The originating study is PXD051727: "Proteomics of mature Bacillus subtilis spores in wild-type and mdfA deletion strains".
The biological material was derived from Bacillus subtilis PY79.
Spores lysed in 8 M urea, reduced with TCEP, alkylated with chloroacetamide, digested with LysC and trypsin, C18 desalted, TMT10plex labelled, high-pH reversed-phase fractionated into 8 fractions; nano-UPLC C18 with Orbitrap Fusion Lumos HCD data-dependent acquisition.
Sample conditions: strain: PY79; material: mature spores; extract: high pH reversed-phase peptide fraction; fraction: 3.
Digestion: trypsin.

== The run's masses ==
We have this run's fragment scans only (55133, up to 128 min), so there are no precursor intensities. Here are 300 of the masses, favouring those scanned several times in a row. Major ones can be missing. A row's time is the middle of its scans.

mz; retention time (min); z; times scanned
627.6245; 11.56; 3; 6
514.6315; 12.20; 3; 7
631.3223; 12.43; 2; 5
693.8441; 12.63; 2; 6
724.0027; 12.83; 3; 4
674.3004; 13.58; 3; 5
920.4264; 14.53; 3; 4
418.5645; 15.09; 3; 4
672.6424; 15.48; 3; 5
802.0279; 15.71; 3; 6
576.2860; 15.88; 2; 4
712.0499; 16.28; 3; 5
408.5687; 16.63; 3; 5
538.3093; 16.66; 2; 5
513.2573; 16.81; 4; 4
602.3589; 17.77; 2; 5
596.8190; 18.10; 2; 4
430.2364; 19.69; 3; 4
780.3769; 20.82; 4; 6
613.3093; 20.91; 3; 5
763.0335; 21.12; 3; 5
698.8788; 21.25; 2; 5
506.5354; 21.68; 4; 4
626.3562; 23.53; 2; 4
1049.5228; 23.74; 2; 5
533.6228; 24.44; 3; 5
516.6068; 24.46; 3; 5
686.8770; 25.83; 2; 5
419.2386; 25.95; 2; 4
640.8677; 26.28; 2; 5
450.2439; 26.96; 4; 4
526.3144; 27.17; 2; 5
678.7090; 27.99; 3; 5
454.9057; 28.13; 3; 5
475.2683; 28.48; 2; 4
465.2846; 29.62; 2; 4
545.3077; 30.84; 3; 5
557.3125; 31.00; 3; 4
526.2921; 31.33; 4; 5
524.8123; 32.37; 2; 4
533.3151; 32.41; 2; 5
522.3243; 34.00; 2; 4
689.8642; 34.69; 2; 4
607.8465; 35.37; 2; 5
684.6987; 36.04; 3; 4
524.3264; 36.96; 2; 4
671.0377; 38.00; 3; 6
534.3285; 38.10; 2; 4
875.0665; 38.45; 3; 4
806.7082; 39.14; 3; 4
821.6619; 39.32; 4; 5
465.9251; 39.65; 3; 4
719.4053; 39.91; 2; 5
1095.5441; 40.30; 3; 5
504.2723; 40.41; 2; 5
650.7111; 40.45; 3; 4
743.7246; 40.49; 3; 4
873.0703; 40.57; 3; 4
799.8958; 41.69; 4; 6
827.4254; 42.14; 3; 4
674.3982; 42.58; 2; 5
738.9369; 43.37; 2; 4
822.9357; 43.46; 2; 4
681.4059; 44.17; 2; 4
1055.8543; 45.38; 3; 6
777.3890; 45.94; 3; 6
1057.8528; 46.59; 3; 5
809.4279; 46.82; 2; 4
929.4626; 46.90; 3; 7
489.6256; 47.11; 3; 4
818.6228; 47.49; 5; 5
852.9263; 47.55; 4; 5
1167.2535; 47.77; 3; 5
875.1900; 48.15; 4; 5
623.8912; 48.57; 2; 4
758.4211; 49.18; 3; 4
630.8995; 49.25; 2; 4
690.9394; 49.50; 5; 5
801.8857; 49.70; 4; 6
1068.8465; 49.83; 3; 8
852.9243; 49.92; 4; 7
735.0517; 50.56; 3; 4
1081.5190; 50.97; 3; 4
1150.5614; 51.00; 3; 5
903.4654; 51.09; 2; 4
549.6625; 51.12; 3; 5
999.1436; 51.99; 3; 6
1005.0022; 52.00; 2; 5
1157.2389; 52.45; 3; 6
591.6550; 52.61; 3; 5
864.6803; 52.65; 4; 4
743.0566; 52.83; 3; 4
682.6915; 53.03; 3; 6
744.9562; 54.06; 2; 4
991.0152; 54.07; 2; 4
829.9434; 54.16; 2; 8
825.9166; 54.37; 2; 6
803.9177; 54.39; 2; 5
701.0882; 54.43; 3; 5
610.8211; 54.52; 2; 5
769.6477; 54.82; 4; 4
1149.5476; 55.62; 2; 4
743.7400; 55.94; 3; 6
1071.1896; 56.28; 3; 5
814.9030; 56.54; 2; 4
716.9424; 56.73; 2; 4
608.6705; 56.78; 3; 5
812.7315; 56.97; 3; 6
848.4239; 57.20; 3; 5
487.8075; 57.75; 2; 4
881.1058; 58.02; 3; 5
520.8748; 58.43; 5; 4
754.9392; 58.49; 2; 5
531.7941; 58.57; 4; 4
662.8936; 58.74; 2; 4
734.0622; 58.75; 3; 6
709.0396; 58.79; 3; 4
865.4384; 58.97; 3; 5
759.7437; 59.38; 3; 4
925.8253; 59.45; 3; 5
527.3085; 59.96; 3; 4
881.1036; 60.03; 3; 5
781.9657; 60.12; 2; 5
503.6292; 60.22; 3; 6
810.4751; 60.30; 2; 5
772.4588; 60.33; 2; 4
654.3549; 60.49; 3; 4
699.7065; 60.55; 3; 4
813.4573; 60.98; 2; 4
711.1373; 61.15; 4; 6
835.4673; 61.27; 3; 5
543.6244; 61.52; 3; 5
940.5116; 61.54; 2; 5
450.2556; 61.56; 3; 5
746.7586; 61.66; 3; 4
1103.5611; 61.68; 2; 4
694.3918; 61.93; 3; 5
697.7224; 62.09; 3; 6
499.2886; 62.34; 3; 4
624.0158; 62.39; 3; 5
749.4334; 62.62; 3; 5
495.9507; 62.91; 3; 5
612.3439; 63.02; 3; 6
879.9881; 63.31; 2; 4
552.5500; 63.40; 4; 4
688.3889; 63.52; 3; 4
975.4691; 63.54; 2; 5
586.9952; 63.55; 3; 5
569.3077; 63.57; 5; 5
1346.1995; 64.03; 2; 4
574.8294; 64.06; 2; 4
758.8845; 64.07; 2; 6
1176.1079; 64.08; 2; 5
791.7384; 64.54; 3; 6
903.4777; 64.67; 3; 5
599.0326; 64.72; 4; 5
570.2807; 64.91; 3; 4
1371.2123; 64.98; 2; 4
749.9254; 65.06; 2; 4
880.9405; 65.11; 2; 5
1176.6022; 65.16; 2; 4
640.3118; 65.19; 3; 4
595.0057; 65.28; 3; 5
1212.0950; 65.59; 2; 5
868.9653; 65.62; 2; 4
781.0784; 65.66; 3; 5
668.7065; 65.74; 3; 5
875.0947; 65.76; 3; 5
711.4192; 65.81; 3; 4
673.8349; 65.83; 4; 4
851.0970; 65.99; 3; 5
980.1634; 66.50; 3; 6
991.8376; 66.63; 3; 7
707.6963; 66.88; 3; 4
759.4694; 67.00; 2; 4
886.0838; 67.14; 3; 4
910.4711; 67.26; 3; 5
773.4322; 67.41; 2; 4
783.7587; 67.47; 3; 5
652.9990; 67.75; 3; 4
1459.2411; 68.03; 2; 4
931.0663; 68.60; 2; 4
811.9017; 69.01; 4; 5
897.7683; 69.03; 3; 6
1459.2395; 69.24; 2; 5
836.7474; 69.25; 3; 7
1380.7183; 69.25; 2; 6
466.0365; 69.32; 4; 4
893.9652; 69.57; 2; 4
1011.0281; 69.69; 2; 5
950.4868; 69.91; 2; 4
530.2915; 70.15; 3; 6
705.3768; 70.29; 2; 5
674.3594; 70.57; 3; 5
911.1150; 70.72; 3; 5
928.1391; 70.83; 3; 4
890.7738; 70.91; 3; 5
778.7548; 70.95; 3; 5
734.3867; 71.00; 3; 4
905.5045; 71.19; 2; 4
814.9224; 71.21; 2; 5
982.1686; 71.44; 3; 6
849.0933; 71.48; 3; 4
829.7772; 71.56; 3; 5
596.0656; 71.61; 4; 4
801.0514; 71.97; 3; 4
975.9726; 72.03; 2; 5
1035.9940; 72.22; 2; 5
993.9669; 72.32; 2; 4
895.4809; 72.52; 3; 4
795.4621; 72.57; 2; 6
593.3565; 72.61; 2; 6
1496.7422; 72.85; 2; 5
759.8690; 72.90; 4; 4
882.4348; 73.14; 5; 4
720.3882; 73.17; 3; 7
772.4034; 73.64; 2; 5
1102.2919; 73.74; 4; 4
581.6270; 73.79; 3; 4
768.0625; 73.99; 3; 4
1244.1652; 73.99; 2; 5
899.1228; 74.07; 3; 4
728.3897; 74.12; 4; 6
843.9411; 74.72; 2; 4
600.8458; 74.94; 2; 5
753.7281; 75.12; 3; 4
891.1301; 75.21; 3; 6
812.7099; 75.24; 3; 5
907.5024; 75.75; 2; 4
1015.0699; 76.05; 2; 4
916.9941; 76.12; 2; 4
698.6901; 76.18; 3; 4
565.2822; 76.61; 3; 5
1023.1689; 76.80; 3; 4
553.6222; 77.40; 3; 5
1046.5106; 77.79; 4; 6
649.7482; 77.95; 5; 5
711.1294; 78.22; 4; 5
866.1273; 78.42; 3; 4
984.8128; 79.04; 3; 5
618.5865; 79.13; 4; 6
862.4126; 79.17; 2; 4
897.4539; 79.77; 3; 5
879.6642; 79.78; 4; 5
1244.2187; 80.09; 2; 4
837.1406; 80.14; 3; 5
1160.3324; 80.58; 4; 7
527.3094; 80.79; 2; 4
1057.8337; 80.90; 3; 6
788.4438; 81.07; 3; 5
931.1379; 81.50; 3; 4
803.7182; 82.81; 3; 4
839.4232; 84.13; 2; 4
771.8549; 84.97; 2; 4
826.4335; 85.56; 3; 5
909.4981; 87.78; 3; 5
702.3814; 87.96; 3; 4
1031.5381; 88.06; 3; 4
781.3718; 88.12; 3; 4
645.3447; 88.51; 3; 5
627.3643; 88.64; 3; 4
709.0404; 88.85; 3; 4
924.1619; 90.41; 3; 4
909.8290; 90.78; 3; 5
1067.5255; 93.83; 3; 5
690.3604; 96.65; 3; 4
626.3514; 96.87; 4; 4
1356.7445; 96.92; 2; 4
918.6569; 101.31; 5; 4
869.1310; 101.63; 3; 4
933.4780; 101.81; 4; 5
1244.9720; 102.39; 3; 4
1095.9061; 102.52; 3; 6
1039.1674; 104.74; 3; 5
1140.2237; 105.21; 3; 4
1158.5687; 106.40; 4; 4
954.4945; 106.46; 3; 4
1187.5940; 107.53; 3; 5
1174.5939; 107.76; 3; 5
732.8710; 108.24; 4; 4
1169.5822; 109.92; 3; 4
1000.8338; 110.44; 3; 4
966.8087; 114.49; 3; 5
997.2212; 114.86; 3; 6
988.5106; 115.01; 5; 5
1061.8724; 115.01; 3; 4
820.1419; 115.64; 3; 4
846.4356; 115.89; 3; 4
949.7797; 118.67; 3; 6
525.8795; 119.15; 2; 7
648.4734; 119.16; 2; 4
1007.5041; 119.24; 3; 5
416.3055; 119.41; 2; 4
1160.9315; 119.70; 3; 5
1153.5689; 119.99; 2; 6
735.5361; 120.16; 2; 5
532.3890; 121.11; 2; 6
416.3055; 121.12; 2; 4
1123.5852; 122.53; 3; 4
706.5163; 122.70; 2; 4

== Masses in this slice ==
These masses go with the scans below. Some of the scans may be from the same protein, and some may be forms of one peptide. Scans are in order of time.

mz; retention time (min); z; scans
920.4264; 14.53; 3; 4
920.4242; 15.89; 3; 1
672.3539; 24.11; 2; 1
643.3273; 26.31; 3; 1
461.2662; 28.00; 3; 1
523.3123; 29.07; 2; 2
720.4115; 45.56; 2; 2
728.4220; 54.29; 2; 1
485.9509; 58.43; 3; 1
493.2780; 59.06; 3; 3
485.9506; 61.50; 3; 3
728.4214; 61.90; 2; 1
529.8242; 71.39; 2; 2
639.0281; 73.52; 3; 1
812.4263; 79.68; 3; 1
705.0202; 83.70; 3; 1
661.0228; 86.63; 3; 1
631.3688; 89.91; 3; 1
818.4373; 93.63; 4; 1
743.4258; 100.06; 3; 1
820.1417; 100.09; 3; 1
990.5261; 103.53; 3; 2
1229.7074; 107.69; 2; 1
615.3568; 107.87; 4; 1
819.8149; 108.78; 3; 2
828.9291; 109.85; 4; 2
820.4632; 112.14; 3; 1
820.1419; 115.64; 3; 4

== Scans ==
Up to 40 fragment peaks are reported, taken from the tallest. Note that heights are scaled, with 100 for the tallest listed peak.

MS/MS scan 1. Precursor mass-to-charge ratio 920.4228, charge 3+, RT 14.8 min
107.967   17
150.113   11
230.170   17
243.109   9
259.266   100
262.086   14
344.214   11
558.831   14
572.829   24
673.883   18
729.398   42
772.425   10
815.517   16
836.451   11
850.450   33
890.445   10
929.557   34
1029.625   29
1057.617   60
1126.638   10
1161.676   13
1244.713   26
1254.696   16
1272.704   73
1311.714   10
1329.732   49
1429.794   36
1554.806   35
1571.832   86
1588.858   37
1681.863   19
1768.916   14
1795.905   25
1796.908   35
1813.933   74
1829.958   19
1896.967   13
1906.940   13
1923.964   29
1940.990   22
Identified fragments: 344.214 b1 +(tmt)-N, 815.517 b3 +NK(tmt), 929.557 b4 +N, 1057.617 b5 +Q, 572.829 b6^2 +S, 1272.704 b7 +Q, 1329.732 b8 +G, 729.398 b9^2 +Q, 1571.832 b10 +N, 850.450 b11^2 +Q, 1813.933 b12 +N, 1126.638 b6-H2O, 1254.696 b7-H2O, 1311.714 b8-H2O, 1554.806 b10-NH3, 1796.908 b12-NH3, 1029.625 a5, 1244.713 a7, 243.109 int NQ, 262.086 int M(ox)N, 230.170 whole tag
Proposed peptide: (tmt)-NNK(tmt)NQSQGQNQNQM(ox)NNM(ox)NY, firm, 99%
From: Uncharacterized spore protein YtfJ (ytfJ, O34806)

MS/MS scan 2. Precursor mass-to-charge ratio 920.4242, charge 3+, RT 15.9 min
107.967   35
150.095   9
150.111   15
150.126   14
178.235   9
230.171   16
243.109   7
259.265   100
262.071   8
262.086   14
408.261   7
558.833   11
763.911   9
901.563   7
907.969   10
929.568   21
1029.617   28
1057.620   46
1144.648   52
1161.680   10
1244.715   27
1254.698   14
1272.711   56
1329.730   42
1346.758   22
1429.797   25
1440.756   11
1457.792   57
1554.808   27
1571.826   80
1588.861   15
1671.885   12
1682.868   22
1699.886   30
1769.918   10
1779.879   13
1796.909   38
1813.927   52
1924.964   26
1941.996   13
Same precursor as scan 1. Shared peaks include that scan's b4, b5, b7, b8, b10 and b12.
Identified fragments: 408.261 b3^2 +(tmt)-NNK(tmt), 929.568 b4 +N, 1057.620 b5 +Q, 1144.648 b6 +S, 1272.711 b7 +Q, 1329.730 b8 +G, 1457.792 b9 +Q, 1571.826 b10 +N, 1699.886 b11 +Q, 1813.927 b12 +N, 1941.996 b13 +Q, 1254.698 b7-H2O, 1440.756 b9-NH3, 1554.808 b10-NH3, 1682.868 b11-NH3, 1796.909 b12-NH3, 1924.964 b13-NH3, 901.563 a4, 1029.617 a5, 1244.715 a7, 1429.797 a9, 1671.885 a11, 243.109 int NQ, 262.086 int M(ox)N, 230.171 whole tag
Proposed peptide: (tmt)-NNK(tmt)NQSQGQNQNQM(ox)NNM(ox)NY, firm, 99%
From: Uncharacterized spore protein YtfJ (ytfJ, O34806)

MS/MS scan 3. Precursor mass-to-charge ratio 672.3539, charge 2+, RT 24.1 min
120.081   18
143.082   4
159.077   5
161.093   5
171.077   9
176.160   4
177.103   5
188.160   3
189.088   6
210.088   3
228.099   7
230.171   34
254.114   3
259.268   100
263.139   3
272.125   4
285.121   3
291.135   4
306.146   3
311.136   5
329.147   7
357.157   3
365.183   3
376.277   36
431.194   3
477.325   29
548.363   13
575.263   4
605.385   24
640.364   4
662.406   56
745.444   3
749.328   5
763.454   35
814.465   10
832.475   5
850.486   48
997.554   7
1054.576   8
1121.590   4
Identified fragments: 376.277 y1 +K(tmt), 477.325 y2 +T, 548.363 y3 +A, 605.385 y4 +G, 662.406 y5 +G, 763.454 y6 +T, 850.486 y7 +S, 997.554 y8 +F, 1054.576 y9 +G, 189.088 b2 +TS, 745.444 y6-H2O, 832.475 y7-H2O, 171.077 b2-H2O, 272.125 b3-H2O, 329.147 b4-H2O, 161.093 a2, 159.077 int TG, 306.146 int TGF, 120.081 Imm-F, 230.171 whole tag
Proposed peptide: TSTGFSTGGATK(tmt), firm, 99%
From: Deoxyribose-phosphate aldolase (deoC, P39121)

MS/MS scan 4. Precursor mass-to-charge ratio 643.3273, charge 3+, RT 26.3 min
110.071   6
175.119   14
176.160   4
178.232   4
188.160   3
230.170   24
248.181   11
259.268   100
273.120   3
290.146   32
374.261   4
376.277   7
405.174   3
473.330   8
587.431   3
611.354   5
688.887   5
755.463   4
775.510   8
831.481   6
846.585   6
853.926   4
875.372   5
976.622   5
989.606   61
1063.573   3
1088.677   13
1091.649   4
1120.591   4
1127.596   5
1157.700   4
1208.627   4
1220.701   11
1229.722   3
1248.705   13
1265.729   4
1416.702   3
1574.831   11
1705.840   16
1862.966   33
Identified fragments: 175.119 y1 +R, 290.146 y2 +D, 405.174 y3 +N(deam), 587.431 b1 +(tmt)-K(tmt), 775.510 b3 +TS, 989.606 b5 +VD, 1088.677 b6 +V, 1248.705 b7 +C(cam), 688.887 b8^2 +Q, 273.120 y2-NH3, 875.372 y7-CH4SO, 1574.831 b10-CH4SO, 230.170 whole tag
Proposed peptide: (tmt)-K(tmt)TSVDVC(cam)QM(ox)N(deam)DR, good, 90%
From: Putative lipid kinase BmrU (bmrU, P39074)

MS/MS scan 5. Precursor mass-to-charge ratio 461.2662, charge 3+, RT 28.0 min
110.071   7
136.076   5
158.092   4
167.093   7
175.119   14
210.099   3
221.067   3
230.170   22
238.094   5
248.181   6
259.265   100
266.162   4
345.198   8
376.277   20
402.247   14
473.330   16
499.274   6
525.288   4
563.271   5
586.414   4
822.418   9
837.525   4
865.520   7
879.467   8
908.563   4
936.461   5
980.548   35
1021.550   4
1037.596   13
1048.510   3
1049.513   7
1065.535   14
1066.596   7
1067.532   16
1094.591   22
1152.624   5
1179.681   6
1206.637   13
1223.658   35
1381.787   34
Identified fragments: 175.119 y1 +R, 402.247 y3 +NL, 1037.596 y6 +YK(tmt)D, 345.198 b1 +(tmt)-D, 865.520 b3 +YK(tmt), 980.548 b4 +D, 1094.591 b5 +N, 158.092 y1-NH3, 837.525 a3, 1066.596 a5, 1381.787 parent, 136.076 Imm-Y, 230.170 whole tag
Proposed peptide: (tmt)-DYK(tmt)DNLR, firm, 99%
From: Ribosomal processing cysteine protease Prp (prp, P26942)

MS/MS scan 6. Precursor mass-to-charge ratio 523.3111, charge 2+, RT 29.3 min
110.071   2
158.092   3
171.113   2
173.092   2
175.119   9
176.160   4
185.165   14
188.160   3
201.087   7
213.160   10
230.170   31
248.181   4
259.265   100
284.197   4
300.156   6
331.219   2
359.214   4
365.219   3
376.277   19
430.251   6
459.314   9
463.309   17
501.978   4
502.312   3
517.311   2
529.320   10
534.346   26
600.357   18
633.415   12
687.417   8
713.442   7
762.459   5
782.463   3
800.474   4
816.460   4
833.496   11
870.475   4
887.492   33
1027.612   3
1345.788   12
Identified fragments: 175.119 y1 +R, 517.311 y5, 687.417 y7 +AV, 359.214 b1 +(tmt)-E, 430.251 b2 +A, 529.320 b3 +V, 600.357 b4 +A, 713.442 b5 +L, 800.474 b6 +S, 158.092 y1-NH3, 782.463 b6-H2O, 331.219 a1, 230.170 whole tag
Proposed peptide: (tmt)-EAVALSAR, firm, 99%
From: Large ribosomal subunit protein uL4 (rplD, P42921)

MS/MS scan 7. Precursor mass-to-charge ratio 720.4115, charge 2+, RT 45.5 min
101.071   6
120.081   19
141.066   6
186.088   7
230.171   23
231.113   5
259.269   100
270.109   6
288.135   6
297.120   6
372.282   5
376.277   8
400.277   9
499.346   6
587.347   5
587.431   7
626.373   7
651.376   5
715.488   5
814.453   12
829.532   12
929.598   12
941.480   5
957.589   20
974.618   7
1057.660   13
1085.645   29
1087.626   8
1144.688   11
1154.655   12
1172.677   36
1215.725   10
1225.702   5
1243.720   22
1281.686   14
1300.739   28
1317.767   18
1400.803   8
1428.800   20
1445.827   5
Identified fragments: 376.277 y1 +K(tmt), 626.373 y3 +YS, 941.480 y6 +AED, 400.277 b2 +(tmt)-GL, 499.346 b3 +V, 814.453 b6 +AED, 372.282 a2, 230.171 whole tag
Proposed peptide: (tmt)-GLVAEDYSK(tmt), good, 90%
From: tRNA 5-hydroxyuridine methyltransferase (trmR, O32036)

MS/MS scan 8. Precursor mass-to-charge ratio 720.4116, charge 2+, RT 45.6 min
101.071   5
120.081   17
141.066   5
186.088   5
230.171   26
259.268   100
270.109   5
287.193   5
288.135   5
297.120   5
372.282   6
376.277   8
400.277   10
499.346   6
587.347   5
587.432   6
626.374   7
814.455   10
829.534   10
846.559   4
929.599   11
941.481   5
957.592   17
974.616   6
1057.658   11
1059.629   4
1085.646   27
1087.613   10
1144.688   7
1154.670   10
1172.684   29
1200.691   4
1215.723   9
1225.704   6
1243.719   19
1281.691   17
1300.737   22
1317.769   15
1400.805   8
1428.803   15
Same precursor as scan 7 and at about the same time. Recurring here: scan 7's b2, b3, b6, y1, y3 and y6.
Identified fragments: 376.277 y1 +K(tmt), 626.374 y3 +YS, 941.481 y6 +AED, 287.193 b1 +(tmt)-G, 400.277 b2 +L, 499.346 b3 +V, 814.455 b6 +AED, 372.282 a2, 230.171 whole tag
Proposed peptide: (tmt)-GLVAEDYSK(tmt), good, 90%
From: tRNA 5-hydroxyuridine methyltransferase (trmR, O32036)

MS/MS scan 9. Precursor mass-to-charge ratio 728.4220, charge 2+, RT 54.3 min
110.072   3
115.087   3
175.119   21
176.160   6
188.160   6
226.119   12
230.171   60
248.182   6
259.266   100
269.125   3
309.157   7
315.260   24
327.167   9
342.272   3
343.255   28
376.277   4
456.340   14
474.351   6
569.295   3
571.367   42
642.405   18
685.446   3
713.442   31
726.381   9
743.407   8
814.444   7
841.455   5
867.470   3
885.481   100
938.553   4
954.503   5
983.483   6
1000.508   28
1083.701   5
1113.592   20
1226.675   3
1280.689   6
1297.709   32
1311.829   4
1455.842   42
Identified fragments: 175.119 y1 +R, 743.407 y6, 814.444 y7 +A, 885.481 y8 +A, 1000.508 y9 +D, 1113.592 y10 +L, 343.255 b1 +(tmt)-I, 456.340 b2 +L, 571.367 b3 +D, 642.405 b4 +A, 713.442 b5 +A, 938.553 b7 +PQ, 726.381 y6-NH3, 867.470 y8-H2O, 983.483 y9-NH3, 315.260 a1, 685.446 a5, 1455.842 parent, 226.119 int PQ, 309.157 int PQT-H2O, 327.167 int PQT, 569.295 int PQTLE, 230.171 whole tag
Proposed peptide: (tmt)-ILDAAPQTLER, firm, 99%
From: Uncharacterized spore protein YtfJ (ytfJ, O34806)

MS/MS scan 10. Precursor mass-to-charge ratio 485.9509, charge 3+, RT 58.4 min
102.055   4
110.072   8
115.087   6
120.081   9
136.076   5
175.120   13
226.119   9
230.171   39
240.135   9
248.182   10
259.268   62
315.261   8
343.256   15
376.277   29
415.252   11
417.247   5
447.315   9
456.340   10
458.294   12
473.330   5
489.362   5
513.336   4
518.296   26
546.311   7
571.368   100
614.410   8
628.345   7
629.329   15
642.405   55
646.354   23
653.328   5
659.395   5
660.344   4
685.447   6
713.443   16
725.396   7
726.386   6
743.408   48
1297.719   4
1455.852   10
Same neutral mass as scan 9, in a different charge state, but 4 min later. The peaks in common include scan 9's b1, b2, b3, b4, b5, y1 and y6.
Identified fragments: 175.120 y1 +R, 417.247 y3 +LE, 518.296 y4 +T, 646.354 y5 +Q, 743.408 y6 +P, 343.256 b1 +(tmt)-I, 456.340 b2 +L, 571.368 b3 +D, 642.405 b4 +A, 713.443 b5 +A, 628.345 y5-H2O, 629.329 y5-NH3, 725.396 y6-H2O, 726.386 y6-NH3, 315.261 a1, 614.410 a4, 685.447 a5, 1455.852 parent, 226.119 int PQ, 240.135 int AAP, 102.055 Imm-E, 230.171 whole tag
Proposed peptide: (tmt)-ILDAAPQTLER, firm, 99%
From: Uncharacterized spore protein YtfJ (ytfJ, O34806)

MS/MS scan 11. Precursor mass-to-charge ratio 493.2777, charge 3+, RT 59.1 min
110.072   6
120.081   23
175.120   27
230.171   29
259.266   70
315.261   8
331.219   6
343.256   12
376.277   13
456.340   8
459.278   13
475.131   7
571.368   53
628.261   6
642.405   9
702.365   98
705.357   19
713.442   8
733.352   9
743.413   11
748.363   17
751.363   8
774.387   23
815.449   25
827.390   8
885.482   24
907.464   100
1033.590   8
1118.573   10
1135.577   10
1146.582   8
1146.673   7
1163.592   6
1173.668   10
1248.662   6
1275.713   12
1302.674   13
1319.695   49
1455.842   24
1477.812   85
Relative to scan 10, the neutral mass is about 21.98 Da heavier. Shared peaks include that scan's b1, b2, b3, b4, b5 and y1.
Identified fragments: 175.120 y1 +R, 907.464 y8, 1135.577 y10 +LD, 343.256 b1 +(tmt)-I, 456.340 b2 +L, 571.368 b3 +D, 642.405 b4 +A, 713.442 b5 +A, 748.363 y6-NH3, 315.261 a1, 230.171 whole tag
Proposed peptide: (tmt)-ILDAAPQTLER, carrying a sodium ion in place of a proton (+21.982 Da) at an undetermined site, good, 90%
From: Uncharacterized spore protein YtfJ (ytfJ, O34806)

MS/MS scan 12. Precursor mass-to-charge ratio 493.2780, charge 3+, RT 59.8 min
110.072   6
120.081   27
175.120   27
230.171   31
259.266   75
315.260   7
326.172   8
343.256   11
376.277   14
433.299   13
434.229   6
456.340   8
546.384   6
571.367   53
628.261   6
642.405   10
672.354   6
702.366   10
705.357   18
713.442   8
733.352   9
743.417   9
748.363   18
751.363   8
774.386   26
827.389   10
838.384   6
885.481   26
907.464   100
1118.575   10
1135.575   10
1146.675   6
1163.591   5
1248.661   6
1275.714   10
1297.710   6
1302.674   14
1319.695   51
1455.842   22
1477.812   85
The same precursor as scan 11. Shared peaks include scan 11's b1, b2, b3, b4, b5, y1, y8 and y10.
Identified fragments: 175.120 y1 +R, 907.464 y8, 1135.575 y10 +LD, 343.256 b1 +(tmt)-I, 456.340 b2 +L, 571.367 b3 +D, 642.405 b4 +A, 713.442 b5 +A, 748.363 y6-NH3, 315.260 a1, 230.171 whole tag
Proposed peptide: (tmt)-ILDAAPQTLER, carrying a sodium ion in place of a proton (+21.982 Da) at an undetermined site, good, 90%
From: Uncharacterized spore protein YtfJ (ytfJ, O34806)

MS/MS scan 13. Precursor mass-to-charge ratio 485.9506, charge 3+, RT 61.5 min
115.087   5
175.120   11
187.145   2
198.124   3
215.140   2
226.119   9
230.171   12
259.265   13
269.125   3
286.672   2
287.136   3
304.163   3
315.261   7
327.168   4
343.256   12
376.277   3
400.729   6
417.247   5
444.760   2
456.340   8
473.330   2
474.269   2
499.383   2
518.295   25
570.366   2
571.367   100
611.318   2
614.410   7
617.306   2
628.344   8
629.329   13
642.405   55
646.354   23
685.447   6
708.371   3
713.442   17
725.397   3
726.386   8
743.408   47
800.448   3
The same neutral mass as scan 9, in a different charge state, but 7 min later. Recurring here: that scan's b1, b2, b3, b4, b5, y1 and y6.
Identified fragments: 175.120 y1 +R, 304.163 y2 +E, 417.247 y3 +L, 518.295 y4 +T, 646.354 y5 +Q, 743.408 y6 +P, 343.256 b1 +(tmt)-I, 456.340 b2 +L, 571.367 b3 +D, 642.405 b4 +A, 713.442 b5 +A, 287.136 y2-NH3, 628.344 y5-H2O, 629.329 y5-NH3, 725.397 y6-H2O, 726.386 y6-NH3, 315.261 a1, 614.410 a4, 685.447 a5, 187.145 int TL-CO, 198.124 int PQ-CO, 215.140 int TL, 226.119 int PQ, 327.168 int PQT, 230.171 whole tag
Proposed peptide: (tmt)-ILDAAPQTLER, firm, 99%
From: Uncharacterized spore protein YtfJ (ytfJ, O34806)

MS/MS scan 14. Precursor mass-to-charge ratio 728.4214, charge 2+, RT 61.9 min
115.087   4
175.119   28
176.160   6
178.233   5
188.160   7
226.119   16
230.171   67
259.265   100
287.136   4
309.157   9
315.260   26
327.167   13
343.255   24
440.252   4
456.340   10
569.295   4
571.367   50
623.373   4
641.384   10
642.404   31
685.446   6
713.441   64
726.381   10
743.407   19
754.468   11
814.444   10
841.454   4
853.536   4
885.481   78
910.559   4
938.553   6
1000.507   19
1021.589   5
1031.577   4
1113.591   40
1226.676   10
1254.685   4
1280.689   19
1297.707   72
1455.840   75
The same precursor as scan 9, but 8 min later. Shared peaks include scan 9's b5, b7, y1, y6, y7, y8, y9 and y10.
Identified fragments: 175.119 y1 +R, 743.407 y6, 814.444 y7 +A, 885.481 y8 +A, 1000.507 y9 +D, 1113.591 y10 +L, 343.255 b1 +(tmt)-I, 456.340 b2 +L, 571.367 b3 +D, 642.404 b4 +A, 713.441 b5 +A, 938.553 b7 +PQ, 287.136 y2-NH3, 726.381 y6-NH3, 1021.589 b8-H2O, 315.260 a1, 685.446 a5, 910.559 a7, 1455.840 parent, 226.119 int PQ, 309.157 int PQT-H2O, 327.167 int PQT, 440.252 int PQTL, 569.295 int PQTLE, 230.171 whole tag
Proposed peptide: (tmt)-ILDAAPQTLER, firm, 99%
From: Uncharacterized spore protein YtfJ (ytfJ, O34806)

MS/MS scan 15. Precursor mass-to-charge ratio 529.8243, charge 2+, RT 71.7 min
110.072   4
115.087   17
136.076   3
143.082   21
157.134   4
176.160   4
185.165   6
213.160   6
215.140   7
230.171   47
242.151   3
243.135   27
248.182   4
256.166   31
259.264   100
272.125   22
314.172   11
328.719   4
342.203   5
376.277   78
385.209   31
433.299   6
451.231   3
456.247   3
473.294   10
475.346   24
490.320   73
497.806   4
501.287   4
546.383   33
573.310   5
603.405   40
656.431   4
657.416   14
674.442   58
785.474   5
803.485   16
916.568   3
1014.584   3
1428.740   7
Identified fragments: 376.277 y1 +K(tmt), 433.299 y2 +G, 603.405 y4 +VA, 674.442 y5 +A, 803.485 y6 +E, 256.166 b3 +GVV, 385.209 b4 +E, 456.247 b5 +A, 657.416 y5-NH3, 785.474 y6-H2O, 242.151 int AVA, 230.171 whole tag
Proposed peptide: GVVEAVAGK(tmt), firm, 99%
From: Deoxyribose-phosphate aldolase (deoC, P39121)

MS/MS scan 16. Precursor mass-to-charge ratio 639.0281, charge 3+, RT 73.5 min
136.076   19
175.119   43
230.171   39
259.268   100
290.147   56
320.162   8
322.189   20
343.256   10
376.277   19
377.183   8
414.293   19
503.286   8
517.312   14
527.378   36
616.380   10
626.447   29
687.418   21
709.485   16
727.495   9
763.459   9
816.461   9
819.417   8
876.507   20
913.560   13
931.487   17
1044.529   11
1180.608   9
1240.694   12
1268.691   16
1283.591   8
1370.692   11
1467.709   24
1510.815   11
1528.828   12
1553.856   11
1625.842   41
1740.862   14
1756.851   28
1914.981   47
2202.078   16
Relative to scan 6, the neutral mass is about 869.45 Da heavier. Recurring here: that scan's y1, y5 and y7.
Identified fragments: 175.119 y1 +R, 517.312 y5, 616.380 y6 +V, 687.418 y7 +A, 816.461 y8 +E, 931.487 y9 +N(deam), 414.293 b2 +(tmt)-AL, 527.378 b3 +I, 626.447 b4 +V, 727.495 b5 +T, 913.560 b7 +AD, 1370.692 y14-H2O, 709.485 b5-H2O, 230.171 whole tag
Proposed peptide: (tmt)-ALIVTADAN(deam)EAVALSAR, firm, 98%
From: Large ribosomal subunit protein uL4 (rplD, P42921)

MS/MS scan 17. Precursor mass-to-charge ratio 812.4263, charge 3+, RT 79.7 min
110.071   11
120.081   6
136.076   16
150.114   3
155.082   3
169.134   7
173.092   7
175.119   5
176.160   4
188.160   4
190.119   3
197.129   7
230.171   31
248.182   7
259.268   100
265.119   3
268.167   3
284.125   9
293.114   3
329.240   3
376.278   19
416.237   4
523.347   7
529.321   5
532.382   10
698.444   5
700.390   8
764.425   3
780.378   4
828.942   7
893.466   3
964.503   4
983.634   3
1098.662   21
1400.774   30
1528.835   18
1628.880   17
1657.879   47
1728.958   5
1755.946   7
Identified fragments: none
Proposed peptide: none found

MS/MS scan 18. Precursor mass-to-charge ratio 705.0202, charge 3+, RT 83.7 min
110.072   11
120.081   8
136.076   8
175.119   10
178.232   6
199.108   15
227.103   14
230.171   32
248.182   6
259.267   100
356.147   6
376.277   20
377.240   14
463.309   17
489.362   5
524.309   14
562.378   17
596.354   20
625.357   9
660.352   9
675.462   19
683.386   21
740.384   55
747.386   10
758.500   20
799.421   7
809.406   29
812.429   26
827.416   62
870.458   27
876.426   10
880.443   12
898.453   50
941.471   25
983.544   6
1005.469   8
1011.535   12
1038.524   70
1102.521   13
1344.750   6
Identified fragments: 175.119 y1 +R, 660.352 y5, 747.386 y6 +S, 876.426 y7 +E, 1005.469 y8 +E, 1102.521 y9 +P, 377.240 b1 +(tmt)-F, 524.309 b2 +F, 625.357 b3 +T, 740.384 b4 +D, 827.416 b5 +S, 898.453 b6 +A, 1011.535 b7 +L, 596.354 y5-CH4SO, 683.386 y6-CH4SO, 812.429 y7-CH4SO, 941.471 y8-CH4SO, 1038.524 y9-CH4SO, 809.406 b5-H2O, 880.443 b6-H2O, 799.421 a5, 870.458 a6, 983.544 a7, 356.147 int PEE, 120.081 Imm-F, 230.171 whole tag
Proposed peptide: (tmt)-FFTDSALPEESPQM(ox)LR, firm, 99%
From: 2-succinyl-5-enolpyruvyl-6-hydroxy-3-cyclohexene-1-carboxylate synthase (menD, P23970)

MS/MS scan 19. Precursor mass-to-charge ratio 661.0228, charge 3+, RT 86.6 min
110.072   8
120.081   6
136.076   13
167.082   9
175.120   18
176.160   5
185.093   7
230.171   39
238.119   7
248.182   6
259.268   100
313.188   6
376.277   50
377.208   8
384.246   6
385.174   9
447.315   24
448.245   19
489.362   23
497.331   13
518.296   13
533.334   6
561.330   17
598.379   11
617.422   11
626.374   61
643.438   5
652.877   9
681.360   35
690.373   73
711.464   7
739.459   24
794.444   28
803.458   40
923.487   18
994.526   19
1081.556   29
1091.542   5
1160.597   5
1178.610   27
Identified fragments: 175.120 y1 +R, 518.296 y4 +TIE, 681.360 y5 +Y, 794.444 y6 +I, 923.487 y7 +E, 994.526 y8 +A, 1081.556 y9 +S, 1178.610 y10 +P, 377.208 b1 +(tmt)-M(ox), 448.245 b2 +A, 561.330 b3 +L, 690.373 b4 +E, 803.458 b5 +L, 1160.597 y10-H2O, 384.246 b2-CH4SO, 497.331 b3-CH4SO, 626.374 b4-CH4SO, 739.459 b5-CH4SO, 533.334 a3, 167.082 int PS-H2O, 185.093 int PS, 385.174 int PSAE, 136.076 Imm-Y, 230.171 whole tag
Proposed peptide: (tmt)-M(ox)ALELPSAEIYTIER, firm, 99%
From: tRNA 5-hydroxyuridine methyltransferase (trmR, O32036)

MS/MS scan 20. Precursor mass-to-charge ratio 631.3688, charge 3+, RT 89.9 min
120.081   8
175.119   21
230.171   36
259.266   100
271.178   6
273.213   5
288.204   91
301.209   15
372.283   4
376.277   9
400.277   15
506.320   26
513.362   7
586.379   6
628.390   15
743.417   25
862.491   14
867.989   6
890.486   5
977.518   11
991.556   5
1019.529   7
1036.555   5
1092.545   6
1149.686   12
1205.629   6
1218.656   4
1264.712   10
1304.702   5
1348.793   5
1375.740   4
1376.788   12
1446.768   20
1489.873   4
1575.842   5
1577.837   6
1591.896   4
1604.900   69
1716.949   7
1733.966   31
Identified fragments: 175.119 y1 +R, 288.204 y2 +I, 1149.686 y7, 1264.712 y8 +D, 1591.896 y11 +VID, 301.209 b1 +(tmt)-A, 400.277 b2 +V, 513.362 b3 +I, 628.390 b4 +D, 743.417 b5 +D, 890.486 b6 +F, 1019.529 b7 +E, 1376.788 b8 +K(tmt), 1489.873 b9 +L, 1604.900 b10 +D, 271.178 y2-NH3, 273.213 a1, 372.283 a2, 862.491 a6, 1348.793 a8, 586.379 int K(tmt)LD, 120.081 Imm-F, 230.171 whole tag
Proposed peptide: (tmt)-AVIDDFEK(tmt)LDIR, firm, 99%
From: Probable chaperone CsaA (csaA, P37584)

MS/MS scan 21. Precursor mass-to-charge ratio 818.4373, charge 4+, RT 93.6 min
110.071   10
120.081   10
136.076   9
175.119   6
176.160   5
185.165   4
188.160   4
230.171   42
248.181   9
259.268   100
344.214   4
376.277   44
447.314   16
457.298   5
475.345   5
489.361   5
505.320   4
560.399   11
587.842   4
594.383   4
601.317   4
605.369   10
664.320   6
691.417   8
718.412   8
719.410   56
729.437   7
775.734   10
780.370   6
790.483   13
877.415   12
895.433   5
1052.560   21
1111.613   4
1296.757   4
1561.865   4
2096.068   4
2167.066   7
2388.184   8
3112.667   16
Identified fragments: 376.277 y1 +K(tmt), 475.345 y2 +V, 601.317 b3 +(tmt)-EQN, 895.433 b6-H2O, 136.076 Imm-Y, 230.171 whole tag
Proposed peptide: (tmt)-EQNPNTLLVDN(deam)GDLIQGNPLGEYAVK(tmt), tentative, 40%; else (tmt)-LEEK(tmt)M(ox)LQPGGYSNSQIEAMQSVK(tmt), speculative, 10%; else (tmt)-EQNPNTLLVDNGDLIQGN(deam)PLGEYAVK(tmt), speculative, 5%
From: Trifunctional nucleotide phosphoesterase protein YfkN (yfkN, O34313), if the peptide is right

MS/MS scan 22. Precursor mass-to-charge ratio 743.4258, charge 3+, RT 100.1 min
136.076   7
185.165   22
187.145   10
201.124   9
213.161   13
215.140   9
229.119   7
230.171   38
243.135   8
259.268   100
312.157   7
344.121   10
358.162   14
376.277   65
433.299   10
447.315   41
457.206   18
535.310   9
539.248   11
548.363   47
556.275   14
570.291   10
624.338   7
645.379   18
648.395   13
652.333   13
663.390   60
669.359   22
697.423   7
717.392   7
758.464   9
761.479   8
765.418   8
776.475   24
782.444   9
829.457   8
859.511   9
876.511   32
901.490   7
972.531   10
Identified fragments: 376.277 y1 +K(tmt), 447.315 y2 +A, 548.363 y3 +T, 663.390 y4 +D, 776.475 y5 +L, 213.161 b2 +VI, 556.275 b5 +DNN, 669.359 b6 +I, 782.444 b7 +I, 645.379 y4-H2O, 758.464 y5-H2O, 859.511 y6-H2O, 539.248 b5-NH3, 652.333 b6-NH3, 765.418 b7-NH3, 185.165 a2, 187.145 int LT-CO, 201.124 int ID-CO, 215.140 int LT, 229.119 int ID, 243.135 int LE, 344.121 int DNN, 358.162 int LED, 457.206 int IDNN, 230.171 whole tag
Proposed peptide: VIDNNIIVLEDLTLDTAK(tmt), firm, 99%
From: Large ribosomal subunit protein uL4 (rplD, P42921)

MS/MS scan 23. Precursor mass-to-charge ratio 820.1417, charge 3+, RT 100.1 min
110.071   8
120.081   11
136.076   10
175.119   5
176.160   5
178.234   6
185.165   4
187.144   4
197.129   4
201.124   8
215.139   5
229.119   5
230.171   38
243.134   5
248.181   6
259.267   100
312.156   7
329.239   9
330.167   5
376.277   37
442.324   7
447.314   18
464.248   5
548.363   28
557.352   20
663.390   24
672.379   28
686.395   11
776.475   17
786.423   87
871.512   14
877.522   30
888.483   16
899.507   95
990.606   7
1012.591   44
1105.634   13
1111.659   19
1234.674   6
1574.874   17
Against scan 22, the neutral mass is about 230.15 Da heavier. Recurring here: scan 22's y1, y2, y3, y4 and y5. Shifted by that mass: scan 22's b5 to 786.423, b6 to 899.507, b7 to 1012.591.
Identified fragments: 376.277 y1 +K(tmt), 447.314 y2 +A, 548.363 y3 +T, 663.390 y4 +D, 776.475 y5 +L, 877.522 y6 +T, 990.606 y7 +L, 1105.634 y8 +D, 1234.674 y9 +E, 329.239 b1 +(tmt)-V, 442.324 b2 +I, 557.352 b3 +D, 672.379 b4 +N(deam), 786.423 b5 +N, 899.507 b6 +I, 1012.591 b7 +I, 1111.659 b8 +V, 871.512 a6, 187.144 int LT-CO, 197.129 int LT-H2O, 201.124 int ID-CO, 215.139 int LT, 229.119 int ID, 243.134 int LE, 312.156 int DLT-H2O, 330.167 int DLT, 230.171 whole tag
Proposed peptide: (tmt)-VIDN(deam)NIIVLEDLTLDTAK(tmt), firm, 98%
From: Large ribosomal subunit protein uL4 (rplD, P42921)

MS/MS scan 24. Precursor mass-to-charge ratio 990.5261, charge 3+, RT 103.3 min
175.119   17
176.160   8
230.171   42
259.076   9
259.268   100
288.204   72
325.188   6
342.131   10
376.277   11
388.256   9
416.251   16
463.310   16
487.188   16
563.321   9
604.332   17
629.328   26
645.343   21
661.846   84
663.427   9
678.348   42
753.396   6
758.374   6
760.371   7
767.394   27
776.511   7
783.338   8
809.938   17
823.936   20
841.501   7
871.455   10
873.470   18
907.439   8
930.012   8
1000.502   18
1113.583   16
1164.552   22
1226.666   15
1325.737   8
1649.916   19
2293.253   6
Identified fragments: none
Proposed peptide: unassigned

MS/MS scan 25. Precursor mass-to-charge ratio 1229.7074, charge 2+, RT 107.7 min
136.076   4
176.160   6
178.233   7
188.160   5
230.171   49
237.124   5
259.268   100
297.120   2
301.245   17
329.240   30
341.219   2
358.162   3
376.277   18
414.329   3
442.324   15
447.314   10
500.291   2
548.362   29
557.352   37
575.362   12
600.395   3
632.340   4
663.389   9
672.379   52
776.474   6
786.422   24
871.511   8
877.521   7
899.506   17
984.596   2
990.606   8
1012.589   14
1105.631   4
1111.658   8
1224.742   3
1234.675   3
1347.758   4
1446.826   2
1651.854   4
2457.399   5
The same neutral mass as scan 23, at another charge, but 8 min later. Recurring here: scan 23's y2, y3, y4, y5, y6, y7, y8 and y9.
Identified fragments: 376.277 y1 +K(tmt), 447.314 y2 +A, 548.362 y3 +T, 663.389 y4 +D, 776.474 y5 +L, 877.521 y6 +T, 990.606 y7 +L, 1105.631 y8 +D, 1234.675 y9 +E, 1347.758 y10 +L, 1446.826 y11 +V, 329.240 b1 +(tmt)-V, 442.324 b2 +I, 557.352 b3 +D, 672.379 b4 +N(deam), 786.422 b5 +N, 899.506 b6 +I, 1012.589 b7 +I, 1111.658 b8 +V, 1224.742 b9 +L, 301.245 a1, 414.329 a2, 871.511 a6, 984.596 a7, 341.219 int NII, 358.162 int LED, 230.171 whole tag
Proposed peptide: (tmt)-VIDN(deam)NIIVLEDLTLDTAK(tmt), firm, 98%
From: Large ribosomal subunit protein uL4 (rplD, P42921)

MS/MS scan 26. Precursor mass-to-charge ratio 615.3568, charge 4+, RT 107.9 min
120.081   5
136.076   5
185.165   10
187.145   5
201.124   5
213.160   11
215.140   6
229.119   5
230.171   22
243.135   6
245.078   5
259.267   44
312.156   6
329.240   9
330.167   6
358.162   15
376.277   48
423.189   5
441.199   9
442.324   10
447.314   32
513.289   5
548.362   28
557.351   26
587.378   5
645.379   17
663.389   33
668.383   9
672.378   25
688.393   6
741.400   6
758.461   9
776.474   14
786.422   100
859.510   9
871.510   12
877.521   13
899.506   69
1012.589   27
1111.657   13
Same neutral mass as scan 25, at another charge and at about the same time. Recurring here: that scan's b7, b8, y1, y2, y3, y4, y5 and y6.
Identified fragments: 376.277 y1 +K(tmt), 447.314 y2 +A, 548.362 y3 +T, 663.389 y4 +D, 776.474 y5 +L, 877.521 y6 +T, 329.240 b1 +(tmt)-V, 442.324 b2 +I, 557.351 b3 +D, 672.378 b4 +N(deam), 786.422 b5 +N, 899.506 b6 +I, 1012.589 b7 +I, 1111.657 b8 +V, 645.379 y4-H2O, 758.461 y5-H2O, 859.510 y6-H2O, 871.510 a6, 185.165 int IV-CO, 187.145 int LT-CO, 201.124 int ID-CO, 213.160 int IV, 215.140 int LT, 229.119 int ID, 243.135 int LE, 245.078 int ED, 312.156 int DLT-H2O, 330.167 int DLT, 358.162 int LED, 230.171 whole tag
Proposed peptide: (tmt)-VIDN(deam)NIIVLEDLTLDTAK(tmt), good, 95%
From: Large ribosomal subunit protein uL4 (rplD, P42921)

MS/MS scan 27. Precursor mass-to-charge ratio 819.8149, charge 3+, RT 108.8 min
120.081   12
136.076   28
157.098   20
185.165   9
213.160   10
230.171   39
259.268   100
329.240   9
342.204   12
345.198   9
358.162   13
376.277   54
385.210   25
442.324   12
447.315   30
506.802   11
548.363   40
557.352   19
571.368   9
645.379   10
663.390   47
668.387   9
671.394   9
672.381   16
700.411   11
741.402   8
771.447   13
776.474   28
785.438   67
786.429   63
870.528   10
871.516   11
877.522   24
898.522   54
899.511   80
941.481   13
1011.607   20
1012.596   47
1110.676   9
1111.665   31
Against scan 22, this peptide measures about 229.17 Da heavier. Shared peaks include that scan's y1, y2, y3, y4 and y5. Moved by the same mass: scan 22's b2 to 442.324, b5 to 785.438, b6 to 898.522, b7 to 1011.607.
Identified fragments: 376.277 y1 +K(tmt), 447.315 y2 +A, 548.363 y3 +T, 663.390 y4 +D, 776.474 y5 +L, 877.522 y6 +T, 329.240 b1 +(tmt)-V, 442.324 b2 +I, 557.352 b3 +D, 671.394 b4 +N, 785.438 b5 +N, 898.522 b6 +I, 1011.607 b7 +I, 1110.676 b8 +V, 645.379 y4-H2O, 870.528 a6, 185.165 int IV-CO, 213.160 int IV, 342.204 int VLE, 358.162 int LED, 230.171 whole tag
Proposed peptide: (tmt)-VIDNNIIVLEDLTLDTAK(tmt), firm, 99%
From: Large ribosomal subunit protein uL4 (rplD, P42921)

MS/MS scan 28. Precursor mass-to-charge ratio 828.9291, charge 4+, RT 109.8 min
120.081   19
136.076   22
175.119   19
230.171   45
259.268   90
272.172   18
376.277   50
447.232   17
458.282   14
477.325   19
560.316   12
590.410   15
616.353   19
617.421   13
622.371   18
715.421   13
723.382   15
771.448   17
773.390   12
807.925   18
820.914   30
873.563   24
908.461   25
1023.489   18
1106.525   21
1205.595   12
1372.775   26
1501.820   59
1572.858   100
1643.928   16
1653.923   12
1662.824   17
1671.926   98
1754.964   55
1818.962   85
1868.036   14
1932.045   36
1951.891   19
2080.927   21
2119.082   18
Identified fragments: 175.119 y1 +R, 447.232 y4 +GTN, 560.316 y5 +I, 723.382 y6 +Y, 908.461 y8 +GQ, 458.282 b2 +(tmt)-ID, 773.390 b5 +GEE, 622.371 b7^2 +IK(tmt), 1372.775 b8 +E, 1501.820 b9 +E, 1572.858 b10 +A, 1671.926 b11 +V, 1818.962 b12 +M(ox), 1932.045 b13 +L, 1653.923 b11-H2O, 1754.964 b12-CH4SO, 1868.036 b13-CH4SO, 1643.928 a11, 616.353 int K(tmt)EE, 136.076 Imm-Y, 230.171 whole tag
Proposed peptide: (tmt)-IDGEEIK(tmt)EEAVM(ox)LLVM(ox)NGQYIGTNR, good, 90%
From: Putative lipid kinase BmrU (bmrU, P39074)

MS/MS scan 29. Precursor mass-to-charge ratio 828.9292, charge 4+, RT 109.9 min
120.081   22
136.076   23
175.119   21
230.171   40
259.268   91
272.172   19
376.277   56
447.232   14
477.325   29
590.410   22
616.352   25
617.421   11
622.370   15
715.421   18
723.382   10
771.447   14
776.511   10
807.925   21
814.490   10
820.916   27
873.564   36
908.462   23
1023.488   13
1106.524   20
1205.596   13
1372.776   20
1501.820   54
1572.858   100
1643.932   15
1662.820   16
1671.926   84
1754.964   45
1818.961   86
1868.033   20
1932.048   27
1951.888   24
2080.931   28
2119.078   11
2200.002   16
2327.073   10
Same precursor as scan 28 and at about the same time. Recurring here: that scan's b10, b11, b12, b13, y1, y4, y6 and y8.
Identified fragments: 175.119 y1 +R, 447.232 y4 +GTN, 723.382 y6 +YI, 908.462 y8 +GQ, 622.370 b7^2, 1372.776 b8 +E, 1501.820 b9 +E, 1572.858 b10 +A, 1671.926 b11 +V, 1818.961 b12 +M(ox), 1932.048 b13 +L, 1754.964 b12-CH4SO, 1643.932 a11, 616.352 int K(tmt)EE, 136.076 Imm-Y, 230.171 whole tag
Proposed peptide: (tmt)-IDGEEIK(tmt)EEAVM(ox)LLVM(ox)NGQYIGTNR, good, 90%
From: Putative lipid kinase BmrU (bmrU, P39074)

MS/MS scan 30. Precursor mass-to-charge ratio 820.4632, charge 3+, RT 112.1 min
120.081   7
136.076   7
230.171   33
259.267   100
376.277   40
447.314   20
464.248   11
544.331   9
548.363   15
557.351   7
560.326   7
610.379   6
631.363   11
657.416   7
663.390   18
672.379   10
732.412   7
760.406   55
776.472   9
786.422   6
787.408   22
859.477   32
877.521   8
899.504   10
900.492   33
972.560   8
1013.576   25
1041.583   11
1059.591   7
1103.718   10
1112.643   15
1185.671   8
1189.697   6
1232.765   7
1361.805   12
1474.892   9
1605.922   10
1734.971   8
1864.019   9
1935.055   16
Against scan 23, the neutral mass is about 0.96 Da heavier. The peaks in common include scan 23's b3, b4, y1, y2, y3, y4, y5 and y6. Moved by the same mass: that scan's b6 to 900.492, b7 to 1013.576, b8 to 1112.643.
Identified fragments: 376.277 y1 +K(tmt), 447.314 y2 +A, 548.363 y3 +T, 663.390 y4 +D, 776.472 y5 +L, 877.521 y6 +T, 557.351 b3 +(tmt)-VID, 672.379 b4 +N(deam), 787.408 b5 +N(deam), 900.492 b6 +I, 1013.576 b7 +I, 1112.643 b8 +V, 230.171 whole tag
Proposed peptide: (tmt)-VIDN(deam)N(deam)IIVLEDLTLDTAK(tmt), firm, 99%
From: Large ribosomal subunit protein uL4 (rplD, P42921)

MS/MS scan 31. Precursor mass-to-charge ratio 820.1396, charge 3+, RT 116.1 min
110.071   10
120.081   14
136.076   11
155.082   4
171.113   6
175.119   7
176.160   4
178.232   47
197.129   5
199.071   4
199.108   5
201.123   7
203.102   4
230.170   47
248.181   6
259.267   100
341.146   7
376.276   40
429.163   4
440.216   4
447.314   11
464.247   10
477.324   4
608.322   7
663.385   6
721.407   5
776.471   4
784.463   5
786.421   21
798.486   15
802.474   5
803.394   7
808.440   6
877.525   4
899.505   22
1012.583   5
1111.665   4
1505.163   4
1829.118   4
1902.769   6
The same neutral mass as scan 26, in a different charge state, but 8 min later. A modification may sit on another residue here, which would move the fragments between the two sites. The peaks in common include scan 26's b6, b7, b8, y1, y2, y4, y5 and y6.
Identified fragments: 376.276 y1 +K(tmt), 447.314 y2 +A, 663.385 y4 +DT, 776.471 y5 +L, 877.525 y6 +T, 786.421 b5, 899.505 b6 +I, 1012.583 b7 +I, 1111.665 b8 +V, 230.170 whole tag
Proposed peptide: (tmt)-VIDNN(deam)IIVLEDLTLDTAK(tmt), tentative, 55%; else (tmt)-VIDN(deam)NIIVLEDLTLDTAK(tmt), tentative, 40%
From: Large ribosomal subunit protein uL4 (rplD, P42921)

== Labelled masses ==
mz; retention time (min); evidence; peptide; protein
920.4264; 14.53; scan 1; (tmt)-NNK(tmt)NQSQGQNQNQM(ox)NNM(ox)NY; ytfJ
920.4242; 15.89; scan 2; (tmt)-NNK(tmt)NQSQGQNQNQM(ox)NNM(ox)NY; ytfJ
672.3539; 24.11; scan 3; TSTGFSTGGATK(tmt); deoC
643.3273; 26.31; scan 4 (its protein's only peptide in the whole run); (tmt)-K(tmt)TSVDVC(cam)QM(ox)N(deam)DR; bmrU (rests on one peptide)
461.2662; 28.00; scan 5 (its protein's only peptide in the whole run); (tmt)-DYK(tmt)DNLR; prp (rests on one peptide)
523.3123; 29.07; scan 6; (tmt)-EAVALSAR; rplD
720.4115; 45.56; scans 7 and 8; (tmt)-GLVAEDYSK(tmt); trmR
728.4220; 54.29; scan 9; (tmt)-ILDAAPQTLER; ytfJ
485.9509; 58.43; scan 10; (tmt)-ILDAAPQTLER; ytfJ
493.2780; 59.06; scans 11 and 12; (tmt)-ILDAAPQTLER with a sodium ion in place of a proton (+21.982 Da); the site is not settled; ytfJ
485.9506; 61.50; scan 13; (tmt)-ILDAAPQTLER; ytfJ
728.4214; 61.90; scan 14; (tmt)-ILDAAPQTLER; ytfJ
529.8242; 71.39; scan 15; GVVEAVAGK(tmt); deoC
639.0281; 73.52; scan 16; (tmt)-ALIVTADAN(deam)EAVALSAR; rplD
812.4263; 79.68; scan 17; unknown; -
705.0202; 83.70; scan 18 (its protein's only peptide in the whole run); (tmt)-FFTDSALPEESPQM(ox)LR; menD (rests on one peptide)
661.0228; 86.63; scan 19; (tmt)-M(ox)ALELPSAEIYTIER; trmR
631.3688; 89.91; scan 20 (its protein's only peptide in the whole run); (tmt)-AVIDDFEK(tmt)LDIR; csaA (rests on one peptide)
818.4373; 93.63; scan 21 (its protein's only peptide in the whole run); (tmt)-EQNPNTLLVDN(deam)GDLIQGNPLGEYAVK(tmt) (only a guess); yfkN, if the peptide is right (rests on one peptide)
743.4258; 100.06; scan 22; VIDNNIIVLEDLTLDTAK(tmt); rplD
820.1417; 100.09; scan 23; (tmt)-VIDN(deam)NIIVLEDLTLDTAK(tmt); rplD
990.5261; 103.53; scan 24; unknown; -
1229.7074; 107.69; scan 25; (tmt)-VIDN(deam)NIIVLEDLTLDTAK(tmt); rplD
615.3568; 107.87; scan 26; (tmt)-VIDN(deam)NIIVLEDLTLDTAK(tmt); rplD
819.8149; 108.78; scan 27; (tmt)-VIDNNIIVLEDLTLDTAK(tmt); rplD
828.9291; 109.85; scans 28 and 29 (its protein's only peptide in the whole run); (tmt)-IDGEEIK(tmt)EEAVM(ox)LLVM(ox)NGQYIGTNR; bmrU (rests on one peptide)
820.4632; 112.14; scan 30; (tmt)-VIDN(deam)N(deam)IIVLEDLTLDTAK(tmt); rplD
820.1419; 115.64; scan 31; (tmt)-VIDNN(deam)IIVLEDLTLDTAK(tmt) (site uncertain); rplD

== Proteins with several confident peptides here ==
- Scans 1, 2, 9, 10, 11, 12, 13 and 14: 2 peptides of Uncharacterized spore protein YtfJ (ytfJ, O34806). These scans cover residues 115-125 and 133-151 of its 151 residues.
- Scans 3 and 15: 2 peptides of Deoxyribose-phosphate aldolase (deoC, P39121). These scans cover residues 111-119 and 153-164 of its 223 residues.
- Scans 4, 28 and 29: 2 peptides of Putative lipid kinase BmrU (bmrU, P39074). These scans cover residues 120-131 and 182-206 of its 297 residues.
- Scans 6, 16, 22, 23, 25, 26, 27, 30 and 31: 3 peptides of Large ribosomal subunit protein uL4 (rplD, P42921). These scans cover residues 118-135 and 152-168 of its 207 residues.
- Scans 7, 8 and 19: 2 peptides of tRNA 5-hydroxyuridine methyltransferase (trmR, O32036). These scans cover residues 72-86 and 165-173 of its 217 residues.